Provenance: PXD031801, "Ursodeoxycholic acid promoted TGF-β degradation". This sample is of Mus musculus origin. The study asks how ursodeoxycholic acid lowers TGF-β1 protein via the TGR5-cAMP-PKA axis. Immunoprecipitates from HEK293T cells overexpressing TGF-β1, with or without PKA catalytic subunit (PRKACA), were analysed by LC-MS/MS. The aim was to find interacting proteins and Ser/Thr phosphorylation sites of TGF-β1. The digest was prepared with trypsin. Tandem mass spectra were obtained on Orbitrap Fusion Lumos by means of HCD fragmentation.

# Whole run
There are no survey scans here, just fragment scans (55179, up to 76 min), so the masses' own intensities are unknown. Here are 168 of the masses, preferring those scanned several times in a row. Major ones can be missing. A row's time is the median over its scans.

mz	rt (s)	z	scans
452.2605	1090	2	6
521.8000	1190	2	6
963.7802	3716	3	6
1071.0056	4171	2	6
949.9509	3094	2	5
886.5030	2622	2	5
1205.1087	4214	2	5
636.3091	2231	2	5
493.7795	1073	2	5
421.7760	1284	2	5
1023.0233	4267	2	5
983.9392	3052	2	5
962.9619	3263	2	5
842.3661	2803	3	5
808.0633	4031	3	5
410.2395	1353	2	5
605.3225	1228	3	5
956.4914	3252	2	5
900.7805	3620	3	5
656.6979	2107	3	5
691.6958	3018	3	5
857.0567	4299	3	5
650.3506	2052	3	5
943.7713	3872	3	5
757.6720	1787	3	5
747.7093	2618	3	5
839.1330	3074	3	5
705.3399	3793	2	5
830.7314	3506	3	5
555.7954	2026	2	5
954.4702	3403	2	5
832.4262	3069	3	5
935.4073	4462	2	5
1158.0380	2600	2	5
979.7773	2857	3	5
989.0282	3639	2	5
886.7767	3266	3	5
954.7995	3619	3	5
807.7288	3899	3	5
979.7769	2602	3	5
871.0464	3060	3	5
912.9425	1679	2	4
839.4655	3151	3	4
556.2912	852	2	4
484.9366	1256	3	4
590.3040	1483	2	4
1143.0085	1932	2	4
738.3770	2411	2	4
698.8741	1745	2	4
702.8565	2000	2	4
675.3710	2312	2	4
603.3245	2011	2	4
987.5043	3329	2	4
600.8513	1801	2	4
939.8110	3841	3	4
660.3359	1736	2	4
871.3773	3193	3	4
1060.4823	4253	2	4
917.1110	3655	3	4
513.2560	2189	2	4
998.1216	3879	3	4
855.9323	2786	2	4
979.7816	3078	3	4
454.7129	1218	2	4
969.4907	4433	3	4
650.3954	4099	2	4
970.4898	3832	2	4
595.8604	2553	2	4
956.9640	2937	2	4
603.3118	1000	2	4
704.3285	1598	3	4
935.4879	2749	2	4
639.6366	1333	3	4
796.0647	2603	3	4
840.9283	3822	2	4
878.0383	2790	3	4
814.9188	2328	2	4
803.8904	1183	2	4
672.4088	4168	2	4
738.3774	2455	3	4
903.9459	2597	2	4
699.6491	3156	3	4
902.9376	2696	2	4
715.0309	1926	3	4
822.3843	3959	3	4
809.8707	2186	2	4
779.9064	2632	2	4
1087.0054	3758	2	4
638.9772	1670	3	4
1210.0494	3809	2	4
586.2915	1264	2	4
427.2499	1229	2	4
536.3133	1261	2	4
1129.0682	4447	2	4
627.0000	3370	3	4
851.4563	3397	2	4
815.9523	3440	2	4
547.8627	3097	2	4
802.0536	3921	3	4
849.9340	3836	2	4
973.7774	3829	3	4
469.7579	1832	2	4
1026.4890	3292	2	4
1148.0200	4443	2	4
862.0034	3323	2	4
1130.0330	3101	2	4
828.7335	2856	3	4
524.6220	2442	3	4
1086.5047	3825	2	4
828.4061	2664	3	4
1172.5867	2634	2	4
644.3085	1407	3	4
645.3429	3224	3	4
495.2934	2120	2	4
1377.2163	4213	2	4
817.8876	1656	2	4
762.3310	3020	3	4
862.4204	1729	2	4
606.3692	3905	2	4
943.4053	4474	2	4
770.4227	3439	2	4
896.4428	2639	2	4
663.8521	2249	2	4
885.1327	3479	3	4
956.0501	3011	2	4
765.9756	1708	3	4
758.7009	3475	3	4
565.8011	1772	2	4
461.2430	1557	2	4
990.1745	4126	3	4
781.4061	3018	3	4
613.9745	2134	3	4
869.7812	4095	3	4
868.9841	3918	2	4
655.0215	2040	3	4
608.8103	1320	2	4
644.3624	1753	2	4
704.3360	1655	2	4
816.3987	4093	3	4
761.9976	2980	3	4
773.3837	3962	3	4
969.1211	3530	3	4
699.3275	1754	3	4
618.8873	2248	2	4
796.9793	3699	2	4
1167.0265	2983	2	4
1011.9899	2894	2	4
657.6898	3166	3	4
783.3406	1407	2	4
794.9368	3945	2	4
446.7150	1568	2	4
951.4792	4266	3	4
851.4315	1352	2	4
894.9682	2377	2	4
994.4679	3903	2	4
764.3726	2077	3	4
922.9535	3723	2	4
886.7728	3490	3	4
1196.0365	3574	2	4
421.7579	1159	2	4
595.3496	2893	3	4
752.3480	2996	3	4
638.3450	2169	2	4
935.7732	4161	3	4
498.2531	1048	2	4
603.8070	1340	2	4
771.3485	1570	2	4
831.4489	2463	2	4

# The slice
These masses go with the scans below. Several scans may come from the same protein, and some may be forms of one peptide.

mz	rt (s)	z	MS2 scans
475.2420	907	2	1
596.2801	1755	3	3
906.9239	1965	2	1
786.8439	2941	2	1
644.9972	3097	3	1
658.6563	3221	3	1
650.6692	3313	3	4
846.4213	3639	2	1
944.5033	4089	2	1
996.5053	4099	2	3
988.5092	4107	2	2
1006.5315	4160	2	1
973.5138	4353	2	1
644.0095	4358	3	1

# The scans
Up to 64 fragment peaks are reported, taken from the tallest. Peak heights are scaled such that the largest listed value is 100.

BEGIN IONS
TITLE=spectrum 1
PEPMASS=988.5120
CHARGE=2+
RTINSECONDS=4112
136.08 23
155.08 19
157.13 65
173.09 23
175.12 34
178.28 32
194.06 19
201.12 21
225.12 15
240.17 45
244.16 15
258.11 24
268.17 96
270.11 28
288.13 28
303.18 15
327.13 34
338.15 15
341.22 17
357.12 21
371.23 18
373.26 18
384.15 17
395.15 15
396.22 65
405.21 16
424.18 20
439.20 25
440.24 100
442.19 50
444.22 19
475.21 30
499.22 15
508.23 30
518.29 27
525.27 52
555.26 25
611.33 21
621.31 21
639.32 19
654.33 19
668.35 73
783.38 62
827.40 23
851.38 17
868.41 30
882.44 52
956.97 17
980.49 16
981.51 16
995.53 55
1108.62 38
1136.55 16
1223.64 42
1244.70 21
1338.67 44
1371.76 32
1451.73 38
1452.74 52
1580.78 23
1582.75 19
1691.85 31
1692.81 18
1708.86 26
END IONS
Top candidate: (+26)-LQQELDDLLVDLDHQR (0.85); or other (0.15)
Explained peaks: y1 (175.12), a2 (240.17), int. QE (258.11), b2 (268.17), y2 (303.18), b3 (396.22), y3 (440.24), b4 (525.27), y4 (555.26), y5 (668.35), y6 (783.38), b7-NH3 (851.38), b7 (868.41), y7 (882.44), y8 (995.53), y9 (1108.62), y10 (1223.64), y11 (1338.67), y12 (1451.73), y12 M+1 (1452.74), y13 (1580.78), y14-NH3 (1691.85), y14 (1708.86)

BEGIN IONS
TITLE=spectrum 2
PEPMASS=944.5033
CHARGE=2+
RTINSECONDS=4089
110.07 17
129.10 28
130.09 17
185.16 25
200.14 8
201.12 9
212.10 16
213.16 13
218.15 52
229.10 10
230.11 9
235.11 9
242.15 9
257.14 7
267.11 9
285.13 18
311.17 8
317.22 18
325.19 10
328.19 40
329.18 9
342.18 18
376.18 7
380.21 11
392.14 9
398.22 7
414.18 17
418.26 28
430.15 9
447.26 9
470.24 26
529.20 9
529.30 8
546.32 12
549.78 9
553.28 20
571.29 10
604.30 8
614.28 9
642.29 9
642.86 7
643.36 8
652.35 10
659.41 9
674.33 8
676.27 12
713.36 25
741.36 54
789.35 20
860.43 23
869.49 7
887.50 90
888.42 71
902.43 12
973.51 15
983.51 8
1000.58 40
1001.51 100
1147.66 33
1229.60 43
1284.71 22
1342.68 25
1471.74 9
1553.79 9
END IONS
Top candidate: VLDFEHFLPMLQTVAK (0.99)
Explained peaks: immonium H (110.07), y1-H2O (129.10), y1-NH3 (130.09), a2 (185.16), y2-H2O (200.14), y2-NH3 (201.12), int. QT-H2O (212.10), b2 (213.16), y2 (218.15), int. PM (229.10), int. QT (230.11), int. LQ (242.15), int. HF-CO (257.14), int. EH (267.11), int. HF (285.13), y3 (317.22), b3 (328.19), int. LPM (342.18), int. LDF (376.18), int. DFE (392.14), int. HFL (398.22), int. FEH (414.18), y4 (418.26), int. PMLQ (470.24), int. DFEH (529.20), y5-NH3 (529.30), y5 (546.32), b9 2+ (549.78), int. PMLQT (571.29), b5 (604.30), y11 2+ (642.86), y11 2+ M+1 (643.36), y6 (659.41), a6 (713.36), b6 (741.36), a7 (860.43), y8-H2O (869.49), y8 (887.50), b7 (888.42), a8 (973.51), y9 (1000.58), b8 (1001.51), y10 (1147.66), b10 (1229.60), y11 (1284.71), b11 (1342.68)

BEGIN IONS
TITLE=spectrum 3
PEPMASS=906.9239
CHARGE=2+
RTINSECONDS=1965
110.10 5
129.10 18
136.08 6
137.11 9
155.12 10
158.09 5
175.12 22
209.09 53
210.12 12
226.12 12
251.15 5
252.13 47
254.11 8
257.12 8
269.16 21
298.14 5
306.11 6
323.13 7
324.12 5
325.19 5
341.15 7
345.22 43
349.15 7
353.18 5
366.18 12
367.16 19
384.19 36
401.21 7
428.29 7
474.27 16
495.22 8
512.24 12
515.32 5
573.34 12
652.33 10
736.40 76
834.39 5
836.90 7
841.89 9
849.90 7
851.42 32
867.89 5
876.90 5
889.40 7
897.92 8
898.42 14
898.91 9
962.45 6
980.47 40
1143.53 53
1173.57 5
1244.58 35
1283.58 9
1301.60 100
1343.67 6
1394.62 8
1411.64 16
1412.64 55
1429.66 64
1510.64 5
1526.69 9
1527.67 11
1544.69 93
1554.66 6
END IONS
Top candidate: (+26)-NKDQGTYEDYVEGLR (0.85); or other (0.15)
Explained peaks: immonium Y (136.08), y1-NH3 (158.09), y1 (175.12), b2-H2O (251.15), b2-NH3 (252.13), b2 (269.16), y3 (345.22), b3-H2O (366.18), b3-NH3 (367.16), b3 (384.19), y4 (474.27), b4-NH3 (495.22), b4 (512.24), y5 (573.34), y6 (736.40), y7-NH3 (834.39), y14 2+ (836.90), y7 (851.42), precursor-H2O 2+ (897.92), precursor-H2O 2+ M+1 (898.42), y8-H2O (962.45), y8 (980.47), y9 (1143.53), y10 (1244.58), y11-H2O (1283.58), y11 (1301.60), y12-H2O (1411.64), y12-NH3 (1412.64), y12 (1429.66), y13-NH3 (1527.67), y13 (1544.69)

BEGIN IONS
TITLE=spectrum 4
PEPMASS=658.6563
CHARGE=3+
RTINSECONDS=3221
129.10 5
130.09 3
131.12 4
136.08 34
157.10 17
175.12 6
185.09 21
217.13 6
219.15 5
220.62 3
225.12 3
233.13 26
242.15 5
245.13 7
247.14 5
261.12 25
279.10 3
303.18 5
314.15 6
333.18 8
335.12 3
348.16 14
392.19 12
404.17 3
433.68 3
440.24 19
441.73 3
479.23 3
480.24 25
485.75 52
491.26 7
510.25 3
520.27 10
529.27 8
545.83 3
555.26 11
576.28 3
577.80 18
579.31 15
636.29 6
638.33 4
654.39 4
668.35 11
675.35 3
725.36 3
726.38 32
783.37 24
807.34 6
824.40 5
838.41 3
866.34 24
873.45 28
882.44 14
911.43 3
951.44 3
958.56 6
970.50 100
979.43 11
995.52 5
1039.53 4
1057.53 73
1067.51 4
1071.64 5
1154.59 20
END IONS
Relative to scan 1, this peptide measures about 2.06 Da lighter. Recurring here: that scan's y1, y2, y3, y4, y5, y6, y7 and y8. Moved by the same mass: that scan's b7 to 866.34.
Top candidate: LQQELDDLLVDLDHQR with an aluminium ion in place of three protons (+23.958 Da); the site is not settled (0.90)
Explained peaks: y1 (175.12), y3 2+ (220.62), b2-NH3 (225.12), b2 (242.15), y2 (303.18), y6 2+ (392.19), y3 (440.24), y7 2+ (441.73), y4 (555.26), b5 (636.29), y5 (668.35), y12 2+ (726.38), y6 (783.37), b7 (866.34), y7 (882.44), a8 (951.44), b8 (979.43), y8 (995.52)

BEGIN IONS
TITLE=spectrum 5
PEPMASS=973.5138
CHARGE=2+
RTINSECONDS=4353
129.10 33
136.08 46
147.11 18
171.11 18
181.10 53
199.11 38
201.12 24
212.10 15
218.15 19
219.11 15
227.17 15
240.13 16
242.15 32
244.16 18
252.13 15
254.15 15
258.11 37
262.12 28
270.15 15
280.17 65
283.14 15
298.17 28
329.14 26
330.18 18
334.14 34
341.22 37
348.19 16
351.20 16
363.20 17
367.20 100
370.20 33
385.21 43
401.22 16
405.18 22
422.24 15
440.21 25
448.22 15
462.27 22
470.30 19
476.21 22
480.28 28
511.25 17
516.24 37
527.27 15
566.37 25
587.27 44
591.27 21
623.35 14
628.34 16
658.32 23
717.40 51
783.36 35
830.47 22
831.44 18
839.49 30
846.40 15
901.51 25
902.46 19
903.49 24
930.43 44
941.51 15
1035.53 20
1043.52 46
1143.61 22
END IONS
Top candidate: (ac)-VLDFEHFLPM(ox)LQTVAK (0.40); or other (0.60)
Explained peaks: y1-H2O (129.10), y1 (147.11), y2-NH3 (201.12), y2 (218.15), a2 (227.17), b3 (370.20), b6 (783.36), y8-CH4SO (839.49), y8 (903.49), b7 (930.43), precursor-CH4SO 2+ (941.51), b8 (1043.52)

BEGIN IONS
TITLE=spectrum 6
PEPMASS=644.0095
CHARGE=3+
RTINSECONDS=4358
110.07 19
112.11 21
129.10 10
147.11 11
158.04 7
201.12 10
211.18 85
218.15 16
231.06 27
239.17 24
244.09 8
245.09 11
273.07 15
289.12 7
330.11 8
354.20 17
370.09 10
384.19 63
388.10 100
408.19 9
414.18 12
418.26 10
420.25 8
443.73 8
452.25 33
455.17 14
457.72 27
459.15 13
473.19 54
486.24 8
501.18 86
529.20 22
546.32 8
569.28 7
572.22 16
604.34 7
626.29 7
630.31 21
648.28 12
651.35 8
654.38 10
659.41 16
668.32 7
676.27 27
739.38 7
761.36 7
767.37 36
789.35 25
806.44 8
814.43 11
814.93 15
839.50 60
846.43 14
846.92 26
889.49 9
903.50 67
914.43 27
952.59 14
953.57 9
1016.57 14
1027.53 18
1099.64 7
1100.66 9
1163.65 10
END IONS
Relative to scan 2, this peptide measures about 42.01 Da heavier. Shared peaks include that scan's y2, y4, y5 and y6.
Top candidate: (+26)-VLDFEHFLPM(ox)LQTVAK (0.85); or other (0.15)
Explained peaks: immonium H (110.07), y1-H2O (129.10), y1 (147.11), y2-NH3 (201.12), a2 (211.18), y2 (218.15), b2 (239.17), int. PM(ox) (245.09), b3 (354.20), b6 2+ (384.19), int. FEH (414.18), y4 (418.26), y8-CH4SO 2+ (420.25), y8 2+ (452.25), b7 2+ (457.72), int. PM(ox)LQ (486.24), int. DFEH (529.20), y5 (546.32), b5 (630.31), y6 (659.41), a6 (739.38), b6 (767.37), y7 (806.44), y14-CH4SO 2+ (814.43), y14-CH4SO 2+ M+1 (814.93), y8-CH4SO (839.50), y14 2+ (846.43), y14 2+ M+1 (846.92), y8 (903.50), b7 (914.43), y9-CH4SO (952.59), y9 (1016.57), b8 (1027.53), y10 (1163.65)

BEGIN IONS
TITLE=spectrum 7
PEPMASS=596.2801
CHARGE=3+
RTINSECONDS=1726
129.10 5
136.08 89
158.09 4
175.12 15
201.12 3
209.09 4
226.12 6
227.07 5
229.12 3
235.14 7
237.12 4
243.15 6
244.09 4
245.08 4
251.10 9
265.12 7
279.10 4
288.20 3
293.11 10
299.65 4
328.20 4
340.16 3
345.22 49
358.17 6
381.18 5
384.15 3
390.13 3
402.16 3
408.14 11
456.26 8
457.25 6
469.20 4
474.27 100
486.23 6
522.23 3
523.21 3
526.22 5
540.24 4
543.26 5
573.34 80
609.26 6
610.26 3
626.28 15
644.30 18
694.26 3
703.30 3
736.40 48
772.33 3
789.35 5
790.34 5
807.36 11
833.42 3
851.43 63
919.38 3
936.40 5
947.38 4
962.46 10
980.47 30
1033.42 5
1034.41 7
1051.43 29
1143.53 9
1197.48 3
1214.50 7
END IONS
Compared with scan 3, this peptide measures about 26.01 Da lighter. Recurring here: scan 3's y1, y3, y4, y5, y6, y7, y8 and y9. Shifted by that mass: that scan's b2 to 243.15, b3 to 358.17, b4 to 486.23.
Top candidate: NKDQGTYEDYVEGLR (0.99)
Explained peaks: immonium Y (136.08), y1-NH3 (158.09), y1 (175.12), int. VE-CO (201.12), b2-NH3 (226.12), int. ED-H2O (227.07), int. VE (229.12), int. TY-CO (237.12), b2 (243.15), int. DQ (244.09), int. ED (245.08), int. DY-CO (251.10), int. TY (265.12), int. DY (279.10), y2 (288.20), int. YE (293.11), y3-NH3 (328.20), b3-H2O (340.16), y3 (345.22), b3 (358.17), int. YED-H2O (390.13), int. DQGT (402.16), int. YED (408.14), y4-H2O (456.26), y4-NH3 (457.25), b4-NH3 (469.20), y4 (474.27), b4 (486.23), b9 2+ (526.22), b5 (543.26), y5 (573.34), b6-H2O (626.28), b6 (644.30), y6 (736.40), b7-H2O (789.35), b7-NH3 (790.34), b7 (807.36), y7-H2O (833.42), y7 (851.43), b8-NH3 (919.38), b8 (936.40), y8-H2O (962.46), y8 (980.47), b9-H2O (1033.42), b9-NH3 (1034.41), b9 (1051.43), y9 (1143.53), b10-NH3 (1197.48), b10 (1214.50)

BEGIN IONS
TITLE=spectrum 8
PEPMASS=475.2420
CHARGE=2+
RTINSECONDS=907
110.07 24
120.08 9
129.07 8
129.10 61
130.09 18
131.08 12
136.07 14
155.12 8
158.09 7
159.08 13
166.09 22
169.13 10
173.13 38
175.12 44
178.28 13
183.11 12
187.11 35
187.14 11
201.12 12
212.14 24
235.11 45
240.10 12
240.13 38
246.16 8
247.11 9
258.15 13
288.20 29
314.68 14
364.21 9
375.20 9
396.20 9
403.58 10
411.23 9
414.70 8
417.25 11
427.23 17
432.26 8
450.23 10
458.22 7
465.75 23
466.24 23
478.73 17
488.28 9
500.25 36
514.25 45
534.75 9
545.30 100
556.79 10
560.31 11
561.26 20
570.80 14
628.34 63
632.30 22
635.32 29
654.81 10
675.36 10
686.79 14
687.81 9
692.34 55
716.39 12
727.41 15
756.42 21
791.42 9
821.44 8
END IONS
Top candidate: GTVM(ox)GAEIR (0.99)
Explained peaks: a2 (131.08), y1-NH3 (158.09), b2 (159.08), y1 (175.12), b3-H2O (240.13), b3 (258.15), y2 (288.20), y7-CH4SO 2+ (364.21), y7 2+ (396.20), y3 (417.25), precursor-H2O 2+ (466.24), y4 (488.28), y5 (545.30), y6-CH4SO (628.34), y6 (692.34), y7-CH4SO (727.41), y7 (791.42)

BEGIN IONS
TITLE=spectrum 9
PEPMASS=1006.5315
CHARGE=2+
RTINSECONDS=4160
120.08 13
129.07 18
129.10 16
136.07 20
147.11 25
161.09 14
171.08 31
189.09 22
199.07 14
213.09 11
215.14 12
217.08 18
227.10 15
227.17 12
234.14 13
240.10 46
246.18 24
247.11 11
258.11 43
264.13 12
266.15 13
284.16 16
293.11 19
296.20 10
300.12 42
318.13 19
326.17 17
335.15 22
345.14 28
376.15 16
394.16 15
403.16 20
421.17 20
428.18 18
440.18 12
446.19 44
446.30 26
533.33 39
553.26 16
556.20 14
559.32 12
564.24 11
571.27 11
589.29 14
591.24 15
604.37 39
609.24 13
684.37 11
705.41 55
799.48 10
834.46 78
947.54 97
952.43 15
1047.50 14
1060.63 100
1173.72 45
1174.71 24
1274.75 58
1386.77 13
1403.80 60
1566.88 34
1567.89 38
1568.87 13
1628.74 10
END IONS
Top candidate: TSEQYETLLIETASSLVK (0.90)
Explained peaks: y1-H2O (129.10), immonium Y (136.07), y1 (147.11), a2 (161.09), b2-H2O (171.08), b2 (189.09), int. SE-H2O (199.07), int. TL (215.14), int. SE (217.08), int. LL (227.17), int. EQ-H2O (240.10), y2 (246.18), int. EQ (258.11), int. YE (293.11), b3-H2O (300.12), b3 (318.13), int. SEQ (345.14), int. YET-H2O (376.15), int. YET (394.16), int. EQY-H2O (403.16), int. EQY (421.17), b4-H2O (428.18), b4 (446.19), y4 (446.30), y5 (533.33), b5-H2O (591.24), y6 (604.37), y7 (705.41), y8 (834.46), y9 (947.54), b8 (952.43), b9-H2O (1047.50), y10 (1060.63), y11 (1173.72), y12 (1274.75), y13-NH3 (1386.77), y13 (1403.80)

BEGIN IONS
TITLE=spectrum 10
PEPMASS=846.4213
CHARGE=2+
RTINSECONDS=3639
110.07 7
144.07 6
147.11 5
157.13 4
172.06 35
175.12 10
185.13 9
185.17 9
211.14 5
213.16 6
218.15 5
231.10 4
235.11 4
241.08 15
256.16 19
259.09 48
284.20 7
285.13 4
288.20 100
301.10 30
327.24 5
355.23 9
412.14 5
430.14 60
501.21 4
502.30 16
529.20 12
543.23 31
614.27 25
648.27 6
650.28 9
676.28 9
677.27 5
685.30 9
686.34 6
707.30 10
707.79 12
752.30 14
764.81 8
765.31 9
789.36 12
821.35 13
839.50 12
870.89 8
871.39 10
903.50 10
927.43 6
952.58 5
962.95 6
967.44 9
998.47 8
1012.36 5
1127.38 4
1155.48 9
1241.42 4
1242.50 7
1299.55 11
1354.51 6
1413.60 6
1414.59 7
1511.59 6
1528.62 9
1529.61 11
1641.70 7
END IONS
Top candidate: DFEHFLPM(ox)LQTVAK (0.50); or other (0.50)
Explained peaks: immonium H (110.07), y1 (147.11), y2 (218.15), a2 (235.11), a4 (501.21), b4 (529.20), b5 (676.28), b6 (789.36), y8-CH4SO (839.50), y8 (903.50), y9-CH4SO (952.58)

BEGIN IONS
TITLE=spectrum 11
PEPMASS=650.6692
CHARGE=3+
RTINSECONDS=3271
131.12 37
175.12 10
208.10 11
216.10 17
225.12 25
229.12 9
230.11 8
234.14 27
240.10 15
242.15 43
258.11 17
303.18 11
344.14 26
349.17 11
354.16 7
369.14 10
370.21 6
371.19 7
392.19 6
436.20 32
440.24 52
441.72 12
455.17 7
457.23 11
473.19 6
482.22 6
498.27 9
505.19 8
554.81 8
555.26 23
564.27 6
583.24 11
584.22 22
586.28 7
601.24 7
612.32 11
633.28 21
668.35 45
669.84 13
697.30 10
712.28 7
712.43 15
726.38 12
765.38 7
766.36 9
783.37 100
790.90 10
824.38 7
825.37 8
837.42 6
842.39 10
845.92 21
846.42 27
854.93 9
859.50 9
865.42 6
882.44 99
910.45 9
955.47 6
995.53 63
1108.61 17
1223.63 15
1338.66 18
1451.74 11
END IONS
Relative to scan 4, this peptide measures about 23.96 Da lighter. Recurring here: scan 4's y4, y5, y6, y6 2+, y7, y7 2+, y8 and y12 2+. Moved by the same mass: scan 4's b7 to 842.39, b8 to 955.47.
Top candidate: LQQELDDLLVDLDHQR (0.99)
Explained peaks: y1 (175.12), b2-NH3 (225.12), int. LD (229.12), int. QE-CO (230.11), int. QE-H2O (240.10), b2 (242.15), int. QE (258.11), y2 (303.18), int. LDD (344.14), b3 (370.21), int. QEL (371.19), y6 2+ (392.19), y3 (440.24), y7 2+ (441.72), int. LDDL (457.23), int. ELDD (473.19), b4-NH3 (482.22), y8 2+ (498.27), y9 2+ (554.81), y4 (555.26), y5 (668.35), y11 2+ (669.84), y12 2+ (726.38), y6 (783.37), y13 2+ (790.90), b7-H2O (824.38), b7 (842.39), y14-H2O 2+ (845.92), y14-NH3 2+ (846.42), y14 2+ (854.93), y7-NH3 (865.42), y7 (882.44), y15-NH3 2+ (910.45), b8 (955.47), y8 (995.53), y9 (1108.61), y10 (1223.63), y11 (1338.66), y12 (1451.74)

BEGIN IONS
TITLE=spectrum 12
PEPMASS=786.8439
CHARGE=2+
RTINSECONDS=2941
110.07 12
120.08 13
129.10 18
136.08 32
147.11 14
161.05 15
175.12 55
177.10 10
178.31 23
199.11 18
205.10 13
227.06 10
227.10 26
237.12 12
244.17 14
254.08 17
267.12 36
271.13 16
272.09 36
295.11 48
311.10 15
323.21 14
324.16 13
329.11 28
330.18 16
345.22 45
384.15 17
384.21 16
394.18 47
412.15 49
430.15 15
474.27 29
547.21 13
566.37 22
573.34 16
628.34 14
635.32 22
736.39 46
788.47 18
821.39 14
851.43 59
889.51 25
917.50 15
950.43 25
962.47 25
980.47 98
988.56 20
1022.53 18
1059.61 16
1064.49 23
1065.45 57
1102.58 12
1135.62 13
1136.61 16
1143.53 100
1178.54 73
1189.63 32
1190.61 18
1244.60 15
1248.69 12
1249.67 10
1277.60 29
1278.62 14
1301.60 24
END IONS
Compared with scan 7, the neutral mass is about 214.15 Da lighter. The peaks in common include scan 7's y1, y3, y4, y5, y6, y7, y8 and y9. Moved by the same mass: scan 7's b4 to 272.09 (b2 here), b5 to 329.11 (b3 here), b6 to 430.15 (b4 here).
Top candidate: (fo)-DQGTYEDYVEGLR (0.80); or other (0.20)
Explained peaks: immonium Y (136.08), y1 (175.12), b2-H2O (254.08), b2 (272.09), b3-H2O (311.10), b3 (329.11), y3 (345.22), b4-H2O (412.15), b4 (430.15), y4 (474.27), y5 (573.34), y6 (736.39), y7 (851.43), y8 (980.47), y9 (1143.53), y11 (1301.60)

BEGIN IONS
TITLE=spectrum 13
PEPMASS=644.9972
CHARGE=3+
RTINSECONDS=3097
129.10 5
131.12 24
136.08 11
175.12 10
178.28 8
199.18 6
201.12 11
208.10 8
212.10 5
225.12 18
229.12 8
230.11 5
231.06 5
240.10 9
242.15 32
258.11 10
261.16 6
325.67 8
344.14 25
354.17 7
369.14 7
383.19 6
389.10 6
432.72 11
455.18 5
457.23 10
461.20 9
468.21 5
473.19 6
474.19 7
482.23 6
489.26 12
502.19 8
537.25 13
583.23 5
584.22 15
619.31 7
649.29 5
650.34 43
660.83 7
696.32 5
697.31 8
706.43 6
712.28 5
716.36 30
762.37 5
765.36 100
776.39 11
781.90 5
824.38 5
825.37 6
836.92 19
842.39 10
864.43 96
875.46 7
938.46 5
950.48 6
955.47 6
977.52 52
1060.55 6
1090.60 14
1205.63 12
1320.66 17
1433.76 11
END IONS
Top candidate: LQQELDDLLVDLDHQ(-nh3)R (0.25); or LQQ(-nh3)ELDDLLVDLDHQR (0.10); or other (0.65)
Explained peaks, taking the likeliest candidate: y1 (175.12), b2-NH3 (225.12), b2 (242.15), b4-NH3 (482.23), b7-H2O (824.38), b7-NH3 (825.37), b7 (842.39), b8-NH3 (938.46), b8 (955.47)

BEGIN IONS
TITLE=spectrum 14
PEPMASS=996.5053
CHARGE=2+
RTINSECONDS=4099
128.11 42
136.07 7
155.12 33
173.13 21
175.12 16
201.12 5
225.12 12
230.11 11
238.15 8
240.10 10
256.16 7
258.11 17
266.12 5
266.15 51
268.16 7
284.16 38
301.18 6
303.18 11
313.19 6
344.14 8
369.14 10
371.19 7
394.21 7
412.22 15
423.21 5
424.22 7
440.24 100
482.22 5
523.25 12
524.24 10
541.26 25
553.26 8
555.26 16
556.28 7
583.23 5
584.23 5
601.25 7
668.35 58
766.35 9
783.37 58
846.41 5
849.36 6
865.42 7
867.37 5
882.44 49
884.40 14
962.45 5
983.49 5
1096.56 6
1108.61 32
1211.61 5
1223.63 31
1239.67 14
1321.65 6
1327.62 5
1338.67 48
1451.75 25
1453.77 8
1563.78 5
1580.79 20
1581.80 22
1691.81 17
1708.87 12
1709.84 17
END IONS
Relative to scan 11, this peptide measures about 42.01 Da heavier. Recurring here: scan 11's y4, y5, y6, y7, y9, y10, y11 and y12. Moved by the same mass: that scan's b2 to 284.16, b3 to 412.22, b7 to 884.40.
Top candidate: (ac)-LQQELDDLLVDLDHQR (0.55); or other (0.45)
Explained peaks: a1 (128.11), y1 (175.12), int. QE-CO (230.11), int. QE-H2O (240.10), a2 (256.16), int. QE (258.11), b2-H2O (266.15), b2 (284.16), y2 (303.18), int. LDD (344.14), int. QEL (371.19), b3-H2O (394.21), b3 (412.22), y3-NH3 (423.21), y3 (440.24), b4-H2O (523.25), b4-NH3 (524.24), b4 (541.26), y4 (555.26), y5 (668.35), y6-NH3 (766.35), y6 (783.37), y14-NH3 2+ (846.41), y7-NH3 (865.42), b7-NH3 (867.37), y7 (882.44), b7 (884.40), y9 (1108.61), y10 (1223.63), y11-NH3 (1321.65), y11 (1338.67), y12 (1451.75), y13-NH3 (1563.78), y13 (1580.79), y13 M+1 (1581.80), y14-NH3 (1691.81), y14 (1708.87)

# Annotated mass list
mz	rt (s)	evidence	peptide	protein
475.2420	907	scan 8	GTVM(ox)GAEIR	Myl6 (or a close relative)
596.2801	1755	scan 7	NKDQGTYEDYVEGLR	Myl6
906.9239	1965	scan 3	(+26)-NKDQGTYEDYVEGLR	Myl6
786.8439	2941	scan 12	(fo)-DQGTYEDYVEGLR (uncertain)	Myl6, if the peptide is right
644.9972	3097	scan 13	LQQELDDLLVDLDHQ(-nh3)R (only a guess)	-
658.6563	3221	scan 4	LQQELDDLLVDLDHQR with an aluminium ion in place of three protons (+23.958 Da) (unlocalised)	-
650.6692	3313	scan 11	LQQELDDLLVDLDHQR	-
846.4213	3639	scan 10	DFEHFLPM(ox)LQTVAK (only a guess)	Myl6, if the peptide is right
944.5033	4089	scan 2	VLDFEHFLPMLQTVAK	Myl6
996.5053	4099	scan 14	(ac)-LQQELDDLLVDLDHQR (uncertain)	-
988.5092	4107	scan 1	(+26)-LQQELDDLLVDLDHQR	-
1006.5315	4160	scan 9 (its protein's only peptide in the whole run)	TSEQYETLLIETASSLVK	Akap5 (rests on one peptide)
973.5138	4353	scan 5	(ac)-VLDFEHFLPM(ox)LQTVAK (only a guess)	Myl6, if the peptide is right
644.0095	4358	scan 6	(+26)-VLDFEHFLPM(ox)LQTVAK	Myl6

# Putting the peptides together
- Scans 2, 3, 6, 7 and 8: 3 peptides of Myosin light polypeptide 6 (Myl6, Q60605). These scans cover residues 64-94 and 102-110 of its 151 residues. 1 of the peptides could also come from a close relative. Scans 5, 10 and 12 may belong here too.